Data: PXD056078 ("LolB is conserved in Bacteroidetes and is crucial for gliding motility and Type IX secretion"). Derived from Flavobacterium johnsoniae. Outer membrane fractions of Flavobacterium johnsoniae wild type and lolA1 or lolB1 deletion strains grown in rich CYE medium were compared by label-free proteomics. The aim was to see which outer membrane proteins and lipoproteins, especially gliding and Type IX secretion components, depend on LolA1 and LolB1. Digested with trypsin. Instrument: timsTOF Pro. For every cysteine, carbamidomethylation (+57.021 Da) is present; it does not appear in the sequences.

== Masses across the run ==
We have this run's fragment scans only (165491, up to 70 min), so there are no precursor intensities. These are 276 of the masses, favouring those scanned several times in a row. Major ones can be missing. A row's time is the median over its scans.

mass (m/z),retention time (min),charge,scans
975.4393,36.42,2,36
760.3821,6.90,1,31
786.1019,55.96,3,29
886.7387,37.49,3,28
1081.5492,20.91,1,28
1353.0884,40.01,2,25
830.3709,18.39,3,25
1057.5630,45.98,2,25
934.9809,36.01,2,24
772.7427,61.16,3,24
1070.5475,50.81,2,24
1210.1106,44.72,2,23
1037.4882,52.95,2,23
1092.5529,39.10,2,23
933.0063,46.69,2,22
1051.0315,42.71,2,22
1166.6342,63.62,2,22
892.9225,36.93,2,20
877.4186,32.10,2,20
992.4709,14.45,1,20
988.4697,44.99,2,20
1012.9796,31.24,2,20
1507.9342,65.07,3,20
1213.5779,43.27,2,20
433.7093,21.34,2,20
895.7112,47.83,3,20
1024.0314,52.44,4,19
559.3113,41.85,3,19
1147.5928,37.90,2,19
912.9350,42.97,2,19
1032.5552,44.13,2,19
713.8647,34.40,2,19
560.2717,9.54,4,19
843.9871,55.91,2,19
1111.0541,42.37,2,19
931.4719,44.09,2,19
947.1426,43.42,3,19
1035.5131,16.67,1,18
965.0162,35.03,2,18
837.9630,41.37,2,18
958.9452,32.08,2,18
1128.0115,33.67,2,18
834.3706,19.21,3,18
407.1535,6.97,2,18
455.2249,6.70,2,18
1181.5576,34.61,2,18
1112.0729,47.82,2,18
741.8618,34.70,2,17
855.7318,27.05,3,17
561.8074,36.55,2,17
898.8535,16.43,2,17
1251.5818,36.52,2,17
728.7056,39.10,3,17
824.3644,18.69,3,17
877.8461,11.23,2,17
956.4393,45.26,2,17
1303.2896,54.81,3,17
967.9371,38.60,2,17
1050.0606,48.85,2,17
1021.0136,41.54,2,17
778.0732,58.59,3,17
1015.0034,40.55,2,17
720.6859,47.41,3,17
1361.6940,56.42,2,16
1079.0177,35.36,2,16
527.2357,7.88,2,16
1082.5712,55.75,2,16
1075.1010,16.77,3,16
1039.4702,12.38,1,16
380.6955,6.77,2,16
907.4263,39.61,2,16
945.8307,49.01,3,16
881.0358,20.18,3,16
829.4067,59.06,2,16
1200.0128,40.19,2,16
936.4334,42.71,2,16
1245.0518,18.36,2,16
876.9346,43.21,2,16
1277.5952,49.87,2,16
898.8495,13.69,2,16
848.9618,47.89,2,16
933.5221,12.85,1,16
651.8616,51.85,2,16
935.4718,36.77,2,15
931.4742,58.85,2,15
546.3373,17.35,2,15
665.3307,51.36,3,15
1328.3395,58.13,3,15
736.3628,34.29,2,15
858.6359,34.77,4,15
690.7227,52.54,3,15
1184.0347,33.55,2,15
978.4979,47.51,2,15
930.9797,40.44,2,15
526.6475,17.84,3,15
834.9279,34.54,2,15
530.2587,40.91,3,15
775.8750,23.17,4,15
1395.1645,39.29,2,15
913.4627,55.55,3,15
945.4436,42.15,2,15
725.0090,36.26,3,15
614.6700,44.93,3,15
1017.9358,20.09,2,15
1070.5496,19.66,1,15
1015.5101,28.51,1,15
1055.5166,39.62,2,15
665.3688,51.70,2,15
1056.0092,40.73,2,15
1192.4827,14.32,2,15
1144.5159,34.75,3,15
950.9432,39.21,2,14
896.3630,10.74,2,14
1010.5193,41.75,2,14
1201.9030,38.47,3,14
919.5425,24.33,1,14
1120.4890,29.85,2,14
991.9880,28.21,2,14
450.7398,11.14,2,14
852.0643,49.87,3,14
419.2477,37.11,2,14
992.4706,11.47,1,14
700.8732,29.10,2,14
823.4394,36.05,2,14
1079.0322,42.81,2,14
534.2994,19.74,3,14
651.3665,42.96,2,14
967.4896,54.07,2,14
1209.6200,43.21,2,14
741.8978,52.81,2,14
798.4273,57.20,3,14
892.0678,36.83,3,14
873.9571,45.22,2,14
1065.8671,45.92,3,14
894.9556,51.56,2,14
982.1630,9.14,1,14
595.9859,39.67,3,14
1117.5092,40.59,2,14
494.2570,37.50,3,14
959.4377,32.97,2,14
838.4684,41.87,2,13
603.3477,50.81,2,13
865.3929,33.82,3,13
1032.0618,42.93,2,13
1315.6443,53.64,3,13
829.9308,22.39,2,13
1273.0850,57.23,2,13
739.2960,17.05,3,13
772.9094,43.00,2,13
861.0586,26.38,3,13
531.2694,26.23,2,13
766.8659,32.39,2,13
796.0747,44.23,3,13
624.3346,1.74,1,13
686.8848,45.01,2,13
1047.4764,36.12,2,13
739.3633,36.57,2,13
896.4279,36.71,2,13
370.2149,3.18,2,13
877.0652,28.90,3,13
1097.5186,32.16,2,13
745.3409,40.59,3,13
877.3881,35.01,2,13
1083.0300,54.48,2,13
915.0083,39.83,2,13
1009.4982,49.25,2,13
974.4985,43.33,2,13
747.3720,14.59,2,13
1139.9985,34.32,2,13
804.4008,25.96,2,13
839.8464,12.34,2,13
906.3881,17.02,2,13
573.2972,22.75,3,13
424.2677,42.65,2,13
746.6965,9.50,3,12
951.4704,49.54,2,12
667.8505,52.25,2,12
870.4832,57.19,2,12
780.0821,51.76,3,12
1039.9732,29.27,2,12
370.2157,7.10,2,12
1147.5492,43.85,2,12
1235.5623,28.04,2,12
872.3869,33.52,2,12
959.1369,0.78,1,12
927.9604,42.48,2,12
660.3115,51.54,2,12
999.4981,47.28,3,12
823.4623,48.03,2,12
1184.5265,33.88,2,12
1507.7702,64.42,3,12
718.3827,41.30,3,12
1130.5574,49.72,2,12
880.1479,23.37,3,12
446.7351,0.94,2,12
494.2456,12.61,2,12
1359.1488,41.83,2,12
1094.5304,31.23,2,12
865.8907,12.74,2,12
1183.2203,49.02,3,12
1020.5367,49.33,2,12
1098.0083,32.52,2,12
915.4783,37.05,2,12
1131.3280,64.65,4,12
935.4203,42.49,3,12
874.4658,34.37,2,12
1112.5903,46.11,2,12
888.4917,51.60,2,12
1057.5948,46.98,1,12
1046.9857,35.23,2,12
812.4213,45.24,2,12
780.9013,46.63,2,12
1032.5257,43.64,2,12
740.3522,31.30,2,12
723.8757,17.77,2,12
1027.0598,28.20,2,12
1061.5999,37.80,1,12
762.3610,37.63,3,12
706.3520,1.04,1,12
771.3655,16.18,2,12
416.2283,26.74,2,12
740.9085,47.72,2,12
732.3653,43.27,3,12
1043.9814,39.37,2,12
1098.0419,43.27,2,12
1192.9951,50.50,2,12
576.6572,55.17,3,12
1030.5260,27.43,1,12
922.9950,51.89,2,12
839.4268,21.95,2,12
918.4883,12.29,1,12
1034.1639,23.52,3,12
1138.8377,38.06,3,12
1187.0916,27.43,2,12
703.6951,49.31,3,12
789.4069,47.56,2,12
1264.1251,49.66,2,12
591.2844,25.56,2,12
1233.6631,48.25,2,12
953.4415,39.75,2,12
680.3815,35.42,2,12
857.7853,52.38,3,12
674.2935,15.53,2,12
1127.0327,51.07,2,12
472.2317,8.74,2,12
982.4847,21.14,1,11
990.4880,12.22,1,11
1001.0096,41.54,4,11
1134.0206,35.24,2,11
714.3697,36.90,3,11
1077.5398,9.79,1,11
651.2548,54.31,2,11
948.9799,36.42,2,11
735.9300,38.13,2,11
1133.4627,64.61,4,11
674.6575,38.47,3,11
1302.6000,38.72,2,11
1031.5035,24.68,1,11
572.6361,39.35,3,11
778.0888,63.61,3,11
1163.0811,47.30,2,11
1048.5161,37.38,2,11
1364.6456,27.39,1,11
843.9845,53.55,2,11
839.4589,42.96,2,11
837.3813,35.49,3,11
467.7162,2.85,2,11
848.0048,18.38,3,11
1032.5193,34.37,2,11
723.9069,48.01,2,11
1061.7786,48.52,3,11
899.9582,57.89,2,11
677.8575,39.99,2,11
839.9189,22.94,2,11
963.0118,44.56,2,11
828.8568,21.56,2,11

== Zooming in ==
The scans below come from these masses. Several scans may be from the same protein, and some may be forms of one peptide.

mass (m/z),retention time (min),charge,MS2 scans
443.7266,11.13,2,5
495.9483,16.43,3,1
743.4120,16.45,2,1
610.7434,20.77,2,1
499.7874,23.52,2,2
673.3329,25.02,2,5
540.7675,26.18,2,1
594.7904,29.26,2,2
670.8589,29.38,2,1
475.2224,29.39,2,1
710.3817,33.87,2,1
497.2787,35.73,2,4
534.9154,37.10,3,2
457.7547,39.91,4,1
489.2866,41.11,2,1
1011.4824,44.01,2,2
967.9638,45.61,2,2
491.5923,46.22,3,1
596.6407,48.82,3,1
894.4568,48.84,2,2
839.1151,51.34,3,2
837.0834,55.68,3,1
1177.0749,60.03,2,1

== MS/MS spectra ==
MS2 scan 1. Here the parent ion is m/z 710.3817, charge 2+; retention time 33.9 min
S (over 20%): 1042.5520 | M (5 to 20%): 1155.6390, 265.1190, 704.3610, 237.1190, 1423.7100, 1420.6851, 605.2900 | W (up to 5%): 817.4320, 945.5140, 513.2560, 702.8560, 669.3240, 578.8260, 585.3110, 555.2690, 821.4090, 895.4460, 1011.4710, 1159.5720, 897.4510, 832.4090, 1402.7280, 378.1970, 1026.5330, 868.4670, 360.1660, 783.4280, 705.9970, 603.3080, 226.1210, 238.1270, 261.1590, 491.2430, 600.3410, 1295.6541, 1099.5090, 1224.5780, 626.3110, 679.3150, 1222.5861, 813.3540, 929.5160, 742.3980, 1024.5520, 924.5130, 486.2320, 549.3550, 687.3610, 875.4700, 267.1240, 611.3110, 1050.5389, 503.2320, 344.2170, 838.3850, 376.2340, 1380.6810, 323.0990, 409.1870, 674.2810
Assignment: TYLPQISENINK (0.99)
From: Arginine decarboxylase (SAMN05444388_11542, A0A1M6TK70)
Ion assignments: internal PQ = 226.1210, a2+ = 237.1190, y2+ = 261.1590, b2+ = 265.1190, b3+ = 378.1970, b5-H2O+ = 585.3110, b5+ = 603.3080, internal PQISEN = 669.3240, y6+ = 704.3610, y7+ = 817.4320, y8+ = 945.5140, y9-H2O+ = 1024.5520, y9+ = 1042.5520, y10+ = 1155.6390

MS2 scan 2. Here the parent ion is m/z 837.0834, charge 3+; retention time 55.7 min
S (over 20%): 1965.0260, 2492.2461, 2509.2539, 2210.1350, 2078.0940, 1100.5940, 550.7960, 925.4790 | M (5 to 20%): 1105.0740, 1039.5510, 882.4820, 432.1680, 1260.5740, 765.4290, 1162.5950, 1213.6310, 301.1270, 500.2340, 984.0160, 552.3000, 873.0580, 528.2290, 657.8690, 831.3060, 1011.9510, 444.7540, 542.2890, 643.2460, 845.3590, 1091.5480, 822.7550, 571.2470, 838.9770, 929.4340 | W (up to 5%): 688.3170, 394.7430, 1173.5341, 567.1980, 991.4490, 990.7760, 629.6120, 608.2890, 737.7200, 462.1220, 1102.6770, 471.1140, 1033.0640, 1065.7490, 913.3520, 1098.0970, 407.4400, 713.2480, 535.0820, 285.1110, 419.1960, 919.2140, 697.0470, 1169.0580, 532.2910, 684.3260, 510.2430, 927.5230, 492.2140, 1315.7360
Assignment: WNMIDSSFITTLPDTWAINKR (0.90)
From: Arginine decarboxylase (SAMN05444388_11542, A0A1M6TK70)
Ion assignments: b2+ = 301.1270, b3+ = 432.1680, y7++ = 444.7540, b4-NH3+ = 528.2290, y9-NH3++ = 542.2890, y9++ = 550.7960, b5-NH3+ = 643.2460, y11++ = 657.8690, y16++ = 925.4790, y18++ = 1039.5510, y9+ = 1100.5940, y19++ = 1105.0740, y17+ = 1965.0260, y18+ = 2078.0940, prec+ = 2509.2539

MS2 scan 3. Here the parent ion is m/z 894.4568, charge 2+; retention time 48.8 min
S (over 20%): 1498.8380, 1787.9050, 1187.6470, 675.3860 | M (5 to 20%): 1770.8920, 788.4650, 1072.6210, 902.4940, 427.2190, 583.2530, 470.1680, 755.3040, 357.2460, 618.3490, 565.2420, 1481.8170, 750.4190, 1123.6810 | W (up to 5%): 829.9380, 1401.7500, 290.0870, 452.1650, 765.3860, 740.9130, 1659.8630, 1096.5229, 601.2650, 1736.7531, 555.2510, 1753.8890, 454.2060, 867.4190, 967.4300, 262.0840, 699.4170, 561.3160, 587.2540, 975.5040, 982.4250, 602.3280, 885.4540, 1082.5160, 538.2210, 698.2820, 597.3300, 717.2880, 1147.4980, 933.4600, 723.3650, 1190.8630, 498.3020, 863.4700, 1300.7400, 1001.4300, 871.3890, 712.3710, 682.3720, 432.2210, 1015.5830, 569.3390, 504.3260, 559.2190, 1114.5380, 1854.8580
Assignment: ECPTLDGLNIGGGFPIK (0.99)
From: Arginine decarboxylase (SAMN05444388_11542, A0A1M6TK70)
Ion assignments: a2+ = 262.0840, y3+ = 357.2460, internal PTLD = 427.2190, b4-H2O+ = 470.1680, y4+ = 504.3260, b5-H2O+ = 583.2530, internal PTLDGL = 597.3300, b5+ = 601.2650, y6+ = 618.3490, y7+ = 675.3860, b6-H2O+ = 698.2820, y15-H2O++ = 740.9130, b7-H2O+ = 755.3040, y8+ = 788.4650, y16++ = 829.9380, prec-H2O++ = 885.4540, y9+ = 902.4940, b9-H2O+ = 982.4250, y10+ = 1015.5830, y11+ = 1072.6210, y12+ = 1187.6470, y13+ = 1300.7400, y14+ = 1401.7500, y15-NH3+ = 1481.8170, y15+ = 1498.8380, prec+ = 1787.9050

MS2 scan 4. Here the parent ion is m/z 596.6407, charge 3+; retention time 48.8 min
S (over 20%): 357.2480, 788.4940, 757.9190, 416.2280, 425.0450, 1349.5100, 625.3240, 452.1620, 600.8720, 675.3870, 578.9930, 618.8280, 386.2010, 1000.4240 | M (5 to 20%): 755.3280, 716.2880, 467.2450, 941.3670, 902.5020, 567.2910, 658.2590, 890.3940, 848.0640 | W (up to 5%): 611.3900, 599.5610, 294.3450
The same neutral mass as scan 3, at another charge and at about the same time. Recurring here: scan 3's y3+, y7+ and y9+.
Assignment: ECPTLDGLNIGGGFPIK (0.90)
From: Arginine decarboxylase (SAMN05444388_11542, A0A1M6TK70)
Ion assignments: y3+ = 357.2480, y7+ = 675.3870, b6+ = 716.2880, y9+ = 902.5020, b9+ = 1000.4240

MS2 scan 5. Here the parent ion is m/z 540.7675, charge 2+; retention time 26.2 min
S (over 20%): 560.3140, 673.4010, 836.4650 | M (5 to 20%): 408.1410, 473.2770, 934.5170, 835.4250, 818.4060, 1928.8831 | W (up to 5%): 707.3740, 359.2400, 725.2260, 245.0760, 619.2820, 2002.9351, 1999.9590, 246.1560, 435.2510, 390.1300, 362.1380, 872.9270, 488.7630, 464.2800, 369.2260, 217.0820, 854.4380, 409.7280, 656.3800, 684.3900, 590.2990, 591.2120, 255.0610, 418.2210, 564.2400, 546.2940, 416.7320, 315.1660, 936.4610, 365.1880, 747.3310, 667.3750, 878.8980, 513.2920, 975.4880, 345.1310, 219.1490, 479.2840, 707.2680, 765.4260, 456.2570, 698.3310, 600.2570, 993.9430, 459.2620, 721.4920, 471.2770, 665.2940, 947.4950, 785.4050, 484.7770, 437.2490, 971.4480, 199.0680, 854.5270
Assignment: DEYISNIAR (0.99)
From: Arginine decarboxylase (SAMN05444388_11542, A0A1M6TK70)
Ion assignments: a2+ = 217.0820, b2+ = 245.0760, y2+ = 246.1560, internal ISN = 315.1660, y3+ = 359.2400, b3-H2O+ = 390.1300, b3+ = 408.1410, y7-H2O++ = 409.7280, y4-NH3+ = 456.2570, y4+ = 473.2770, y5+ = 560.3140, y6-NH3+ = 656.3800, y6+ = 673.4010, y7+ = 836.4650, y8-H2O+ = 947.4950

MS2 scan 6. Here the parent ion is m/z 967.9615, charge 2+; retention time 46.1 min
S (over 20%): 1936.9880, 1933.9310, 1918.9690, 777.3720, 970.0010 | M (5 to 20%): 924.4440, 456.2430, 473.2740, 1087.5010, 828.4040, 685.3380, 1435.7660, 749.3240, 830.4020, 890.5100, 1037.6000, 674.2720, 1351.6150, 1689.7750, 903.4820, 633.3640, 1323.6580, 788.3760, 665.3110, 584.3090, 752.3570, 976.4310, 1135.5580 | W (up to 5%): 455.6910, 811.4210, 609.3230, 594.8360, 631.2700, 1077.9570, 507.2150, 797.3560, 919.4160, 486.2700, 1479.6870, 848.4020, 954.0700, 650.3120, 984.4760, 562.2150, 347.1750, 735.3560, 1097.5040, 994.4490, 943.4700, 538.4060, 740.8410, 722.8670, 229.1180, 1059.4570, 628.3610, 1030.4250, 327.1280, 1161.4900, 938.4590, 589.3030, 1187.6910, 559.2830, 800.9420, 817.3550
Assignment: DLINQTYYFPQEEFK (0.99)
From: Arginine decarboxylase (SAMN05444388_11542, A0A1M6TK70)
Ion assignments: b2+ = 229.1180, b4+ = 456.2430, internal NQTY = 507.2150, b5+ = 584.3090, internal PQEEF = 631.2700, b6+ = 685.3380, y6+ = 777.3720, y12++ = 797.3560, b7-H2O+ = 830.4020, b7+ = 848.4020, y7+ = 924.4440, b8-NH3+ = 994.4490, y8+ = 1087.5010, y10+ = 1351.6150, y11+ = 1479.6870, y13-NH3+ = 1689.7750

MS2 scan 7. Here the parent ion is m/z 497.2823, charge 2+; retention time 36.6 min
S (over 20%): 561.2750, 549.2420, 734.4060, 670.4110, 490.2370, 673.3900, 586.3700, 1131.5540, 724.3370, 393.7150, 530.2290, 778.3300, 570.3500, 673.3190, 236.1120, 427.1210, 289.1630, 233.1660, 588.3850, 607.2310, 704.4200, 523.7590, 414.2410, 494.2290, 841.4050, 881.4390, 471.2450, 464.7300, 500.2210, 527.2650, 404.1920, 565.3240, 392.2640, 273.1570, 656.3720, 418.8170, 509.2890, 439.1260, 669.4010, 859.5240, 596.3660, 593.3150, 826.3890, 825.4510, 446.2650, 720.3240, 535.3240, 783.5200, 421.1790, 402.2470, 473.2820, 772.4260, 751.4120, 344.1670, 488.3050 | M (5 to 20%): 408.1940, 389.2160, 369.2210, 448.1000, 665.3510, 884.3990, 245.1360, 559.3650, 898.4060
Assignment: FIM(ox)LAINR (0.90)
From: Arginine decarboxylase (SAMN05444388_11542, A0A1M6TK70)
Ion assignments: a2+ = 233.1660, y2+ = 289.1630, y3+ = 402.2470, b3+ = 408.1940, y4+ = 473.2820, y5+ = 586.3700, y6-CH4SO+ = 669.4010

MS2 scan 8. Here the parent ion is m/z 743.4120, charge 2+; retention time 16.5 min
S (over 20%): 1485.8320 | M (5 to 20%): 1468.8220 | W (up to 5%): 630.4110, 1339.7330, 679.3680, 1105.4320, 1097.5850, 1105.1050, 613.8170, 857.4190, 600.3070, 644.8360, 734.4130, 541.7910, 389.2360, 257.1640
Assignment: KQIQENDKLELK (0.90)
From: Arginine decarboxylase (SAMN05444388_11542, A0A1M6TK70)
Ion assignments: b2+ = 257.1640, y3+ = 389.2360, b10++ = 613.8170, y5+ = 630.4110, y11++ = 679.3680, prec-H2O++ = 734.4130, b9+ = 1097.5850, b11+ = 1339.7330

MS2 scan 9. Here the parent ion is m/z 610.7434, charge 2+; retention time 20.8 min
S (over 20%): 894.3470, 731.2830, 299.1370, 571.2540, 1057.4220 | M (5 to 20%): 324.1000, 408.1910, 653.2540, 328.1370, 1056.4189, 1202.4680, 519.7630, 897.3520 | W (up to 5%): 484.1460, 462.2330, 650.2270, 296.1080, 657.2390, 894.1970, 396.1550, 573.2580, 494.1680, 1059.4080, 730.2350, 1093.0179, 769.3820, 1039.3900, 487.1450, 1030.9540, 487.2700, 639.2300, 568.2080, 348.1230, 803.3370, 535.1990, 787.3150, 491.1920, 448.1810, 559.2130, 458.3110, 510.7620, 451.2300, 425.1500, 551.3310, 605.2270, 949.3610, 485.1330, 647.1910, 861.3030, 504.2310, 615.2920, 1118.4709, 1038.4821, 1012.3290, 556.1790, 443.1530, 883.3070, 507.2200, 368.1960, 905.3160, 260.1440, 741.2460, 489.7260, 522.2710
Assignment: YYYCYCTK (0.99)
From: Arginine decarboxylase (SAMN05444388_11542, A0A1M6TK70)
Ion assignments: internal YC-CO = 296.1080, a2+ = 299.1370, internal YC = 324.1000, y3+ = 408.1910, internal YCT = 425.1500, y4+ = 571.2540, internal YCYC = 647.1910, b4+ = 650.2270, y5+ = 731.2830, y6+ = 894.3470

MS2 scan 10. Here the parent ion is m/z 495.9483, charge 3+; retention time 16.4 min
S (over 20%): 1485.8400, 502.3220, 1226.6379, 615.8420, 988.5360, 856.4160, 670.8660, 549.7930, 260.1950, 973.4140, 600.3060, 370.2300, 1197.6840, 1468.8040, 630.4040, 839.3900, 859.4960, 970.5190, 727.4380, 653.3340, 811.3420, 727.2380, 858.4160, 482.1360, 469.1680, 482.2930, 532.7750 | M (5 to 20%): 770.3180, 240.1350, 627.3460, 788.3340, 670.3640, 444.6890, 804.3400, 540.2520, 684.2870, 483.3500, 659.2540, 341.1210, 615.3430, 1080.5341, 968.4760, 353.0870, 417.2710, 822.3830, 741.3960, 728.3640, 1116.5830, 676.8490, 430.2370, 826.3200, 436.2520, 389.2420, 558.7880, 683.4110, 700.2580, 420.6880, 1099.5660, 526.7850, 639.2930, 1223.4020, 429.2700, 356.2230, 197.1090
Assignment: KQIQENDKLELK (0.99)
From: Arginine decarboxylase (SAMN05444388_11542, A0A1M6TK70)
Ion assignments: b2-NH3+ = 240.1350, y2+ = 260.1950, y3+ = 389.2420, y4+ = 502.3220, y9-H2O++ = 549.7930, y9++ = 558.7880, y10++ = 615.3430, b5+ = 627.3460, b11++ = 670.3640, y11-NH3++ = 670.8660, y6-H2O+ = 727.4380, b6+ = 741.3960, b7-NH3+ = 839.3900, b7+ = 856.4160, y7+ = 859.4960, y8-H2O+ = 970.5190, y8+ = 988.5360, y9-NH3+ = 1099.5660, y9+ = 1116.5830, b10+ = 1226.6379

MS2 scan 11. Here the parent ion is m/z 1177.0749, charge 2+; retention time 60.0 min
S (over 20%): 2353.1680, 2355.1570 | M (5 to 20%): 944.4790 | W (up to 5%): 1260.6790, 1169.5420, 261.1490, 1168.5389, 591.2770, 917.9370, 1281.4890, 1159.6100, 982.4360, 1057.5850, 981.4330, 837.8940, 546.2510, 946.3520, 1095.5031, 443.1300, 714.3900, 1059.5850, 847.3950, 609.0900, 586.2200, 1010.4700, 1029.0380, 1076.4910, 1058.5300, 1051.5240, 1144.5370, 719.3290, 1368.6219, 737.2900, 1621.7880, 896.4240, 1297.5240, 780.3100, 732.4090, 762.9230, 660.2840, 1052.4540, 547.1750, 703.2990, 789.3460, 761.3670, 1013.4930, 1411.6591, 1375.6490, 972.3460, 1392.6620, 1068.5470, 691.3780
Assignment: WNMIDSSFITTLPDTWAINK (0.90)
From: Arginine decarboxylase (SAMN05444388_11542, A0A1M6TK70)
Ion assignments: b5+ = 660.2840, y6-H2O+ = 714.3900, y6+ = 732.4090, y8+ = 944.4790, b8+ = 981.4330, b8+ 13C = 982.4360, y9+ = 1057.5850, b9-H2O+ = 1076.4910, b12-NH3+ = 1392.6620, b14+ = 1621.7880, prec+ = 2353.1680

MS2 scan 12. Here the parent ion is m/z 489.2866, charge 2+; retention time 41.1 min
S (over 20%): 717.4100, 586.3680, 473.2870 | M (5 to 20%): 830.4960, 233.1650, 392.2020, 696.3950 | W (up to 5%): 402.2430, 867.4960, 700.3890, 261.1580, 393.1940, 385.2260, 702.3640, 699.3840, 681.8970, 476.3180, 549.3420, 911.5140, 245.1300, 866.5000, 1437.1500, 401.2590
Compared with scan 7, this peptide measures about 15.99 Da lighter. Shared peaks include that scan's y3+, y4+ and y5+. Moved by the same mass: scan 7's b3+ to 392.2020.
Assignment: FIMLAINR (0.99)
From: Arginine decarboxylase (SAMN05444388_11542, A0A1M6TK70)
Ion assignments: a2+ = 233.1650, b2+ = 261.1580, y3-NH3+ = 385.2260, b3+ = 392.2020, y3+ = 402.2430, y4+ = 473.2870, y5+ = 586.3680, y6-NH3+ = 700.3890, y6+ = 717.4100, y7+ = 830.4960

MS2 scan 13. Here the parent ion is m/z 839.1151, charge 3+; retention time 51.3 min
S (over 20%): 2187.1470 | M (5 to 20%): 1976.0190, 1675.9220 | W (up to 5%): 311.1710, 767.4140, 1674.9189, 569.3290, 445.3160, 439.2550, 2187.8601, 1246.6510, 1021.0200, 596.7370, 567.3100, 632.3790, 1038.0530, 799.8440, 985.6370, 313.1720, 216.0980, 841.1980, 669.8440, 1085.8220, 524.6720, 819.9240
Assignment: NTIPIIDNYEELDLLQGEIKGK (0.60)
From: Arginine decarboxylase (SAMN05444388_11542, A0A1M6TK70), if the peptide is right
Ion assignments: b2+ = 216.0980, b3-H2O+ = 311.1710, internal PIID = 439.2550, y4+ = 445.3160, y20+++ = 767.4140, y19+ = 2187.1470

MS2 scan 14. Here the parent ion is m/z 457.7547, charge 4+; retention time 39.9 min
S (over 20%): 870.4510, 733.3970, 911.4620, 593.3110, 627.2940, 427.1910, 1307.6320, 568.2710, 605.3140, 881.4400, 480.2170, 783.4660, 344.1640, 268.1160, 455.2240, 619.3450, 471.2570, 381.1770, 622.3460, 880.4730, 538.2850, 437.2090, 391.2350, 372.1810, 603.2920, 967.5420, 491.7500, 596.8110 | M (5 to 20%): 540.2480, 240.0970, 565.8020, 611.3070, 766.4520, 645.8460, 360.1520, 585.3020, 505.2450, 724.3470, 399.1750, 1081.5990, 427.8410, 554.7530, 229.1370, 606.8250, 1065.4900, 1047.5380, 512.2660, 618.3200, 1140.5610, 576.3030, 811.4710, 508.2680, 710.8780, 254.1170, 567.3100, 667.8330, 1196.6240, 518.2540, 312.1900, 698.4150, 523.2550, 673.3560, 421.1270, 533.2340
Assignment: LNKDNLLFHNIDLMK (0.90)
From: Arginine decarboxylase (SAMN05444388_11542, A0A1M6TK70)
Ion assignments: y3+ = 391.2350, internal FHN = 399.1750, b4+ = 471.2570, internal HNID = 480.2170, y9++ = 565.8020, b5-NH3+ = 568.2710, b5+ = 585.3020, b10-NH3++ = 596.8110, b10++ = 605.3140, y5+ = 619.3450, y10++ = 622.3460, b12-NH3++ = 710.8780, y6+ = 733.3970, b7+ = 811.4710, y7+ = 870.4510

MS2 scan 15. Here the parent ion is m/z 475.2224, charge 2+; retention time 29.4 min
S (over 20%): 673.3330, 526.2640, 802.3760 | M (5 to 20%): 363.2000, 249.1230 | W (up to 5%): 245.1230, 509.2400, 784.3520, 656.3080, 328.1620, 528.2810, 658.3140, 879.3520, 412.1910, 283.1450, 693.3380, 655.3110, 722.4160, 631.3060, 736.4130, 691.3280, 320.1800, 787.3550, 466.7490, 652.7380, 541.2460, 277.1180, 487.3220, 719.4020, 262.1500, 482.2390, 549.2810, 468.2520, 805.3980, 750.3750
Assignment: FEFYTSR (0.99)
From: Arginine decarboxylase (SAMN05444388_11542, A0A1M6TK70)
Ion assignments: y2-NH3+ = 245.1230, a2+ = 249.1230, y2+ = 262.1500, b2+ = 277.1180, y5-H2O++ = 328.1620, y3+ = 363.2000, internal FYT = 412.1910, y4-NH3+ = 509.2400, y4+ = 526.2640, y5-NH3+ = 656.3080, y5+ = 673.3330, y6+ = 802.3760

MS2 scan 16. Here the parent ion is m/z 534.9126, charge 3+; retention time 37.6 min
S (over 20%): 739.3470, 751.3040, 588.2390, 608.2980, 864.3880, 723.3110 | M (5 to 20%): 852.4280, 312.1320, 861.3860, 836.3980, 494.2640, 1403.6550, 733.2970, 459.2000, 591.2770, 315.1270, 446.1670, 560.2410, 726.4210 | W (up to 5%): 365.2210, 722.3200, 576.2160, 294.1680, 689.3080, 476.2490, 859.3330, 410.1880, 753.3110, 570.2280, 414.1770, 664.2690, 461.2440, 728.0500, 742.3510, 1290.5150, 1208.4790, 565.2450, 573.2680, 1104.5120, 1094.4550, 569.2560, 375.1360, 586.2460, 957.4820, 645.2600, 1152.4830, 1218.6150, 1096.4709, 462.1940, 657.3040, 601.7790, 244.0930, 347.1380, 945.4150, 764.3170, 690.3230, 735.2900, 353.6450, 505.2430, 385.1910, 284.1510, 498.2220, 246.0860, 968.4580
Assignment: SSHFEYIMNEAFK (0.99)
From: Arginine decarboxylase (SAMN05444388_11542, A0A1M6TK70)
Ion assignments: internal NE = 244.0930, b3+ = 312.1320, y3+ = 365.2210, internal MNE = 375.1360, internal HFE = 414.1770, b4+ = 459.2000, y4-H2O+ = 476.2490, y4+ = 494.2640, b8++ = 498.2220, b5-H2O+ = 570.2280, b5+ = 588.2390, y5-NH3+ = 591.2770, y5+ = 608.2980, y6-NH3+ = 722.3200, a6+ = 723.3110, b6-H2O+ = 733.2970, y6+ = 739.3470, b6+ = 751.3040, a7+ = 836.3980, y7+ = 852.4280, b7+ = 864.3880

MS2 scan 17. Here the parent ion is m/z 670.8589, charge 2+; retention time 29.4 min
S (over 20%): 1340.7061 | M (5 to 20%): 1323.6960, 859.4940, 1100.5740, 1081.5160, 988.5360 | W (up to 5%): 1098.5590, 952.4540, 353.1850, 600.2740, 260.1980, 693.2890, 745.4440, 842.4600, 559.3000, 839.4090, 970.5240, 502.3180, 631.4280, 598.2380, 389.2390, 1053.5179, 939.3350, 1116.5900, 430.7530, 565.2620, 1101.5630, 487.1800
Compared with scan 10, the neutral mass is about 145.12 Da lighter. Shared peaks include scan 10's y2+, y3+, y4+, y7+, y8+ and y9+. Moved by the same mass: scan 10's b10+ to 1081.5160 (b9+ here).
Assignment: (pyro)-QIQENDKLELK (0.99)
From: Arginine decarboxylase (SAMN05444388_11542, A0A1M6TK70)
Ion assignments: y2+ = 260.1980, b3+ = 353.1850, y3+ = 389.2390, internal QEND = 487.1800, y4+ = 502.3180, b6-H2O+ = 693.2890, y6+ = 745.4440, y7-NH3+ = 842.4600, y7+ = 859.4940, y8-H2O+ = 970.5240, y8+ = 988.5360, a9+ = 1053.5179, b9+ = 1081.5160, y9-H2O+ = 1098.5590, y9+ = 1116.5900, prec+ = 1340.7061

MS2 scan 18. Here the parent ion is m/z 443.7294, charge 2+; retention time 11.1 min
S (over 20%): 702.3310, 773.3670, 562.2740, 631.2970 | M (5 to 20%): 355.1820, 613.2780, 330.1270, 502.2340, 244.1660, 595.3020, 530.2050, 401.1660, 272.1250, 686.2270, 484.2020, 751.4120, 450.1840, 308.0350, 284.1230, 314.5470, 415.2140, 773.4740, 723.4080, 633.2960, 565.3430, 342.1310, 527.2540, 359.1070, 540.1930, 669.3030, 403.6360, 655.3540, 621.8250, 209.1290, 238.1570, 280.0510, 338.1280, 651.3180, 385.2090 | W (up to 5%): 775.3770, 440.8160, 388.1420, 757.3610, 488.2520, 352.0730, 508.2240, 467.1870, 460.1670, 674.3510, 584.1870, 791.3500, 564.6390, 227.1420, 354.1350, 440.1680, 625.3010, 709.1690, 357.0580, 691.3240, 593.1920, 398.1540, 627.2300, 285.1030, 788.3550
Assignment: IAAEEEPK (0.99)
From: Arginine decarboxylase (SAMN05444388_11542, A0A1M6TK70)
Ion assignments: y2-NH3+ = 227.1420, b3-H2O+ = 238.1570, y2+ = 244.1660, internal AAE = 272.1250, b4+ = 385.2090, internal AAEE = 401.1660, y5-H2O+ = 613.2780, y5+ = 631.2970, y6+ = 702.3310, y7+ = 773.3670

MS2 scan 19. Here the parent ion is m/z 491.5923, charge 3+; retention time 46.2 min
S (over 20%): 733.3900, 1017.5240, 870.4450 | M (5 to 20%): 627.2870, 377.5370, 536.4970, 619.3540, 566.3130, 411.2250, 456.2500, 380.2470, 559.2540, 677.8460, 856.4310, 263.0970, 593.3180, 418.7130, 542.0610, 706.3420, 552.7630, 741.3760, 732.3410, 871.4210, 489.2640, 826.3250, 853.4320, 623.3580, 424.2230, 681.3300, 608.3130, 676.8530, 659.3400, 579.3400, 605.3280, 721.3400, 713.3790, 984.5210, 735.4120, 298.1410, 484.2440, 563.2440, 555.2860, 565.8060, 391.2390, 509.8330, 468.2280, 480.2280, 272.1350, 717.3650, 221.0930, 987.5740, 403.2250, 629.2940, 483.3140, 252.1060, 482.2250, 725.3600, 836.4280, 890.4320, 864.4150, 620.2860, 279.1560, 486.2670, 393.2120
Against scan 14, this peptide measures about 355.23 Da lighter. The peaks in common include that scan's y3+, y5+, y6+, y7+ and y9++.
Assignment: DNLLFHNIDLMK (0.99)
From: Arginine decarboxylase (SAMN05444388_11542, A0A1M6TK70)
Ion assignments: y9+++ = 377.5370, y3+ = 391.2390, b7-H2O++ = 418.7130, b4+ = 456.2500, b8++ = 484.2440, y9++ = 565.8060, y5+ = 619.3540, y6+ = 733.3900, y7-NH3+ = 853.4320, y7+ = 870.4450, y8+ = 1017.5240

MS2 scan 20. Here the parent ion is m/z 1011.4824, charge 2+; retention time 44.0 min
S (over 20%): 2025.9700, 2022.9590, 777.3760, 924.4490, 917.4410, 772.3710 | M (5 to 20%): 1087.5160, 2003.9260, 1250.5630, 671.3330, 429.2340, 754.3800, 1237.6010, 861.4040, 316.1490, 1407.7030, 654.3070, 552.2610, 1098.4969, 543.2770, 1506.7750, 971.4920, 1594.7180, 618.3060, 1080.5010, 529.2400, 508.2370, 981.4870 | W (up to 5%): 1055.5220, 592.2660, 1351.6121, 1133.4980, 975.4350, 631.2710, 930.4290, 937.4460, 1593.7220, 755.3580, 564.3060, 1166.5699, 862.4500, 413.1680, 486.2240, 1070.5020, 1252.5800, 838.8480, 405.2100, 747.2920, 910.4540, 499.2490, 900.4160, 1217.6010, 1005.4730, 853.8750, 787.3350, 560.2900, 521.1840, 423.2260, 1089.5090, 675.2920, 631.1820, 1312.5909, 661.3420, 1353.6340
Relative to scan 6, this peptide measures about 87.04 Da heavier. Recurring here: scan 6's y6+, y7+, y8+ and y10+. Shifted by that mass: scan 6's b4+ to 543.2770 (b5+ here), b6+ to 772.3710 (b7+ here).
Assignment: SDLINQTYYFPQEEFK (0.99)
From: Arginine decarboxylase (SAMN05444388_11542, A0A1M6TK70)
Ion assignments: b3+ = 316.1490, y3-H2O+ = 405.2100, y3+ = 423.2260, b4+ = 429.2340, b5+ = 543.2770, y4+ = 552.2610, internal PQEEF = 631.2710, b6-NH3+ = 654.3070, b6+ = 671.3330, b7-H2O+ = 754.3800, b7-NH3+ = 755.3580, b7+ = 772.3710, y6+ = 777.3760, y14++ = 910.4540, b8-H2O+ = 917.4410, y7+ = 924.4490, y8-NH3+ = 1070.5020, b9-H2O+ = 1080.5010, y8+ = 1087.5160, b9+ = 1098.4969, y9+ = 1250.5630, y10+ = 1351.6121, y12+ = 1593.7220, y12+ 13C = 1594.7180

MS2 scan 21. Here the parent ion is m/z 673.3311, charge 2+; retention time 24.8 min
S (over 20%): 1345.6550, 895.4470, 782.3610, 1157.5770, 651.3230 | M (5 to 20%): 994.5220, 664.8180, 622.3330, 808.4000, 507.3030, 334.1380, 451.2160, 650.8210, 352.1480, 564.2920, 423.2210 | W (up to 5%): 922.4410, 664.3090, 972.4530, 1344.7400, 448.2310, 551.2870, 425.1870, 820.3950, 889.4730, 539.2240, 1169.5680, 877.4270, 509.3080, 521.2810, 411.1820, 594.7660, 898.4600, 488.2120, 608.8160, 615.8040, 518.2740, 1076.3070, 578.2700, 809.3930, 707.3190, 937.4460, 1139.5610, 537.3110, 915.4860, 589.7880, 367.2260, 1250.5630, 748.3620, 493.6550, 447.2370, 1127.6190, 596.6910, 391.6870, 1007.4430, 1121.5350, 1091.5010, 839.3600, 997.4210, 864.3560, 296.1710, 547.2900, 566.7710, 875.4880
Assignment: STYVICN(deam)GFKR (0.99)
From: Arginine decarboxylase (SAMN05444388_11542, A0A1M6TK70)
Ion assignments: b3-H2O+ = 334.1380, b3+ = 352.1480, y6++ = 391.6870, a4+ = 423.2210, y7++ = 448.2310, b4+ = 451.2160, y4+ = 507.3030, b5+ = 564.2920, y5+ = 622.3330, prec-NH3++ = 664.8180, y6+ = 782.3610, b7+ = 839.3600, y7+ = 895.4470, y8+ = 994.5220, y9+ = 1157.5770, prec+ = 1345.6550

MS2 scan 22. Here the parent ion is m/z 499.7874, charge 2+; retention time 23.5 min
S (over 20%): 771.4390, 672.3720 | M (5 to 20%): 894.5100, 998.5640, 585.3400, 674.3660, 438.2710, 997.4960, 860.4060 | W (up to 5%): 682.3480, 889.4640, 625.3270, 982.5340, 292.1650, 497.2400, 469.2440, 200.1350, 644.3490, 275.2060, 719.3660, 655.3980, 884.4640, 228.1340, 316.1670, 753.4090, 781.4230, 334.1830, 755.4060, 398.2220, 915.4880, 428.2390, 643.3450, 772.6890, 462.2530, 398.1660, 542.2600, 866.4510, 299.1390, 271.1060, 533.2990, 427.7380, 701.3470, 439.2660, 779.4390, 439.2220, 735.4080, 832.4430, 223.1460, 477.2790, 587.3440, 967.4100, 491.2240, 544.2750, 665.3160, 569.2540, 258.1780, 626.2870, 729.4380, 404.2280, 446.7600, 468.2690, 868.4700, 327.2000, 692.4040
Assignment: NIVSFYKK (0.99)
From: Arginine decarboxylase (SAMN05444388_11542, A0A1M6TK70)
Ion assignments: b2+ = 228.1340, y2-NH3+ = 258.1780, y2+ = 275.2060, internal YK = 292.1650, b3+ = 327.2000, y3+ = 438.2710, internal VSFY = 497.2400, b5-NH3+ = 544.2750, y4+ = 585.3400, y5+ = 672.3720, y6+ = 771.4390, prec+ = 998.5640

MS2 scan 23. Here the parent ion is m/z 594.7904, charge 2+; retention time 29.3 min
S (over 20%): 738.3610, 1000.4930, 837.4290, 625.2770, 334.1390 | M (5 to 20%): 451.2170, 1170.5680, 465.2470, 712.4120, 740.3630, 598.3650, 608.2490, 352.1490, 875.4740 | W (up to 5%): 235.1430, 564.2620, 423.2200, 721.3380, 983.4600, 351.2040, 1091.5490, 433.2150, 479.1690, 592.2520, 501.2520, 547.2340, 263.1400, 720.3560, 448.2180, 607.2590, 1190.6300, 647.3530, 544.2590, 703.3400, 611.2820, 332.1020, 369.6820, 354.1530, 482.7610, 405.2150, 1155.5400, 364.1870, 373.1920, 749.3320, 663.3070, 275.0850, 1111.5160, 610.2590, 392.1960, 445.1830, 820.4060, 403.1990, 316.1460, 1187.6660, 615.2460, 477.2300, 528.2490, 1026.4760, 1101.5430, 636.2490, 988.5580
Against scan 21, the neutral mass is about 157.08 Da lighter. Shared peaks include that scan's b3+ and b4+. Moved by the same mass, divided by the ion's charge: that scan's y5+ to 465.2470 (y4+ here), y6+ to 625.2770 (y5+ here), y7+ to 738.3610 (y6+ here), y7++ to 369.6820 (y6++ here), y8+ to 837.4290 (y7+ here).
Assignment: STYVICNGFK (0.99)
From: Arginine decarboxylase (SAMN05444388_11542, A0A1M6TK70)
Ion assignments: internal YV-CO = 235.1430, internal YV = 263.1400, internal CNG = 332.1020, b3-H2O+ = 334.1390, y3+ = 351.2040, b3+ = 352.1490, internal TYV = 364.1870, y6++ = 369.6820, internal VIC = 373.1920, b4-H2O+ = 433.2150, y4-NH3+ = 448.2180, b4+ = 451.2170, y4+ = 465.2470, internal CNGF = 479.1690, y5-NH3+ = 608.2490, y5+ = 625.2770, y6-NH3+ = 721.3380, y6+ = 738.3610, y7-NH3+ = 820.4060, y7+ = 837.4290, y8-NH3+ = 983.4600, y8+ = 1000.4930, y9+ = 1101.5430

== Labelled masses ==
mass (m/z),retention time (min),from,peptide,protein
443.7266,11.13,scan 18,IAAEEEPK,Arginine decarboxylase (A0A1M6TK70)
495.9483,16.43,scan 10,KQIQENDKLELK,Arginine decarboxylase (A0A1M6TK70)
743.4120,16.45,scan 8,KQIQENDKLELK,Arginine decarboxylase (A0A1M6TK70)
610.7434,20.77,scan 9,YYYCYCTK,Arginine decarboxylase (A0A1M6TK70)
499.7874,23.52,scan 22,NIVSFYKK,Arginine decarboxylase (A0A1M6TK70)
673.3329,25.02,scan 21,STYVICN(deam)GFKR,Arginine decarboxylase (A0A1M6TK70)
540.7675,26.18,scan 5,DEYISNIAR,Arginine decarboxylase (A0A1M6TK70)
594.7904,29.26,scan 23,STYVICNGFK,Arginine decarboxylase (A0A1M6TK70)
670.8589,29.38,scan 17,(pyro)-QIQENDKLELK,Arginine decarboxylase (A0A1M6TK70)
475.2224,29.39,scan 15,FEFYTSR,Arginine decarboxylase (A0A1M6TK70)
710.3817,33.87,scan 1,TYLPQISENINK,Arginine decarboxylase (A0A1M6TK70)
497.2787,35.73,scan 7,FIM(ox)LAINR,Arginine decarboxylase (A0A1M6TK70)
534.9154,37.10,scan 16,SSHFEYIMNEAFK,Arginine decarboxylase (A0A1M6TK70)
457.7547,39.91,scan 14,LNKDNLLFHNIDLMK,Arginine decarboxylase (A0A1M6TK70)
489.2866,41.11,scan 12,FIMLAINR,Arginine decarboxylase (A0A1M6TK70)
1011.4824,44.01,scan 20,SDLINQTYYFPQEEFK,Arginine decarboxylase (A0A1M6TK70)
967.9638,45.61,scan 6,DLINQTYYFPQEEFK,Arginine decarboxylase (A0A1M6TK70)
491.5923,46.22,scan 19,DNLLFHNIDLMK,Arginine decarboxylase (A0A1M6TK70)
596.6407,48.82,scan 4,ECPTLDGLNIGGGFPIK,Arginine decarboxylase (A0A1M6TK70)
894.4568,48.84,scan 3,ECPTLDGLNIGGGFPIK,Arginine decarboxylase (A0A1M6TK70)
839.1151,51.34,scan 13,NTIPIIDNYEELDLLQGEIKGK (uncertain),"Arginine decarboxylase (A0A1M6TK70), if the peptide is right"
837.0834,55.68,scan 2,WNMIDSSFITTLPDTWAINKR,Arginine decarboxylase (A0A1M6TK70)
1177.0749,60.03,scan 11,WNMIDSSFITTLPDTWAINK,Arginine decarboxylase (A0A1M6TK70)

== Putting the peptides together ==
- Scans 1, 2, 3, 4, 5, 6, 7, 8, 9, 10, 11, 12, 14, 15, 16, 17, 18, 19, 20, 21, 22 and 23: 19 peptides of Arginine decarboxylase (SAMN05444388_11542, A0A1M6TK70). These scans cover residues 6-36, 48-59, 77-97, 125-144, 180-194, 201-219, 252-268 and 333-361 of its 467 residues. Scan 13 may belong here too.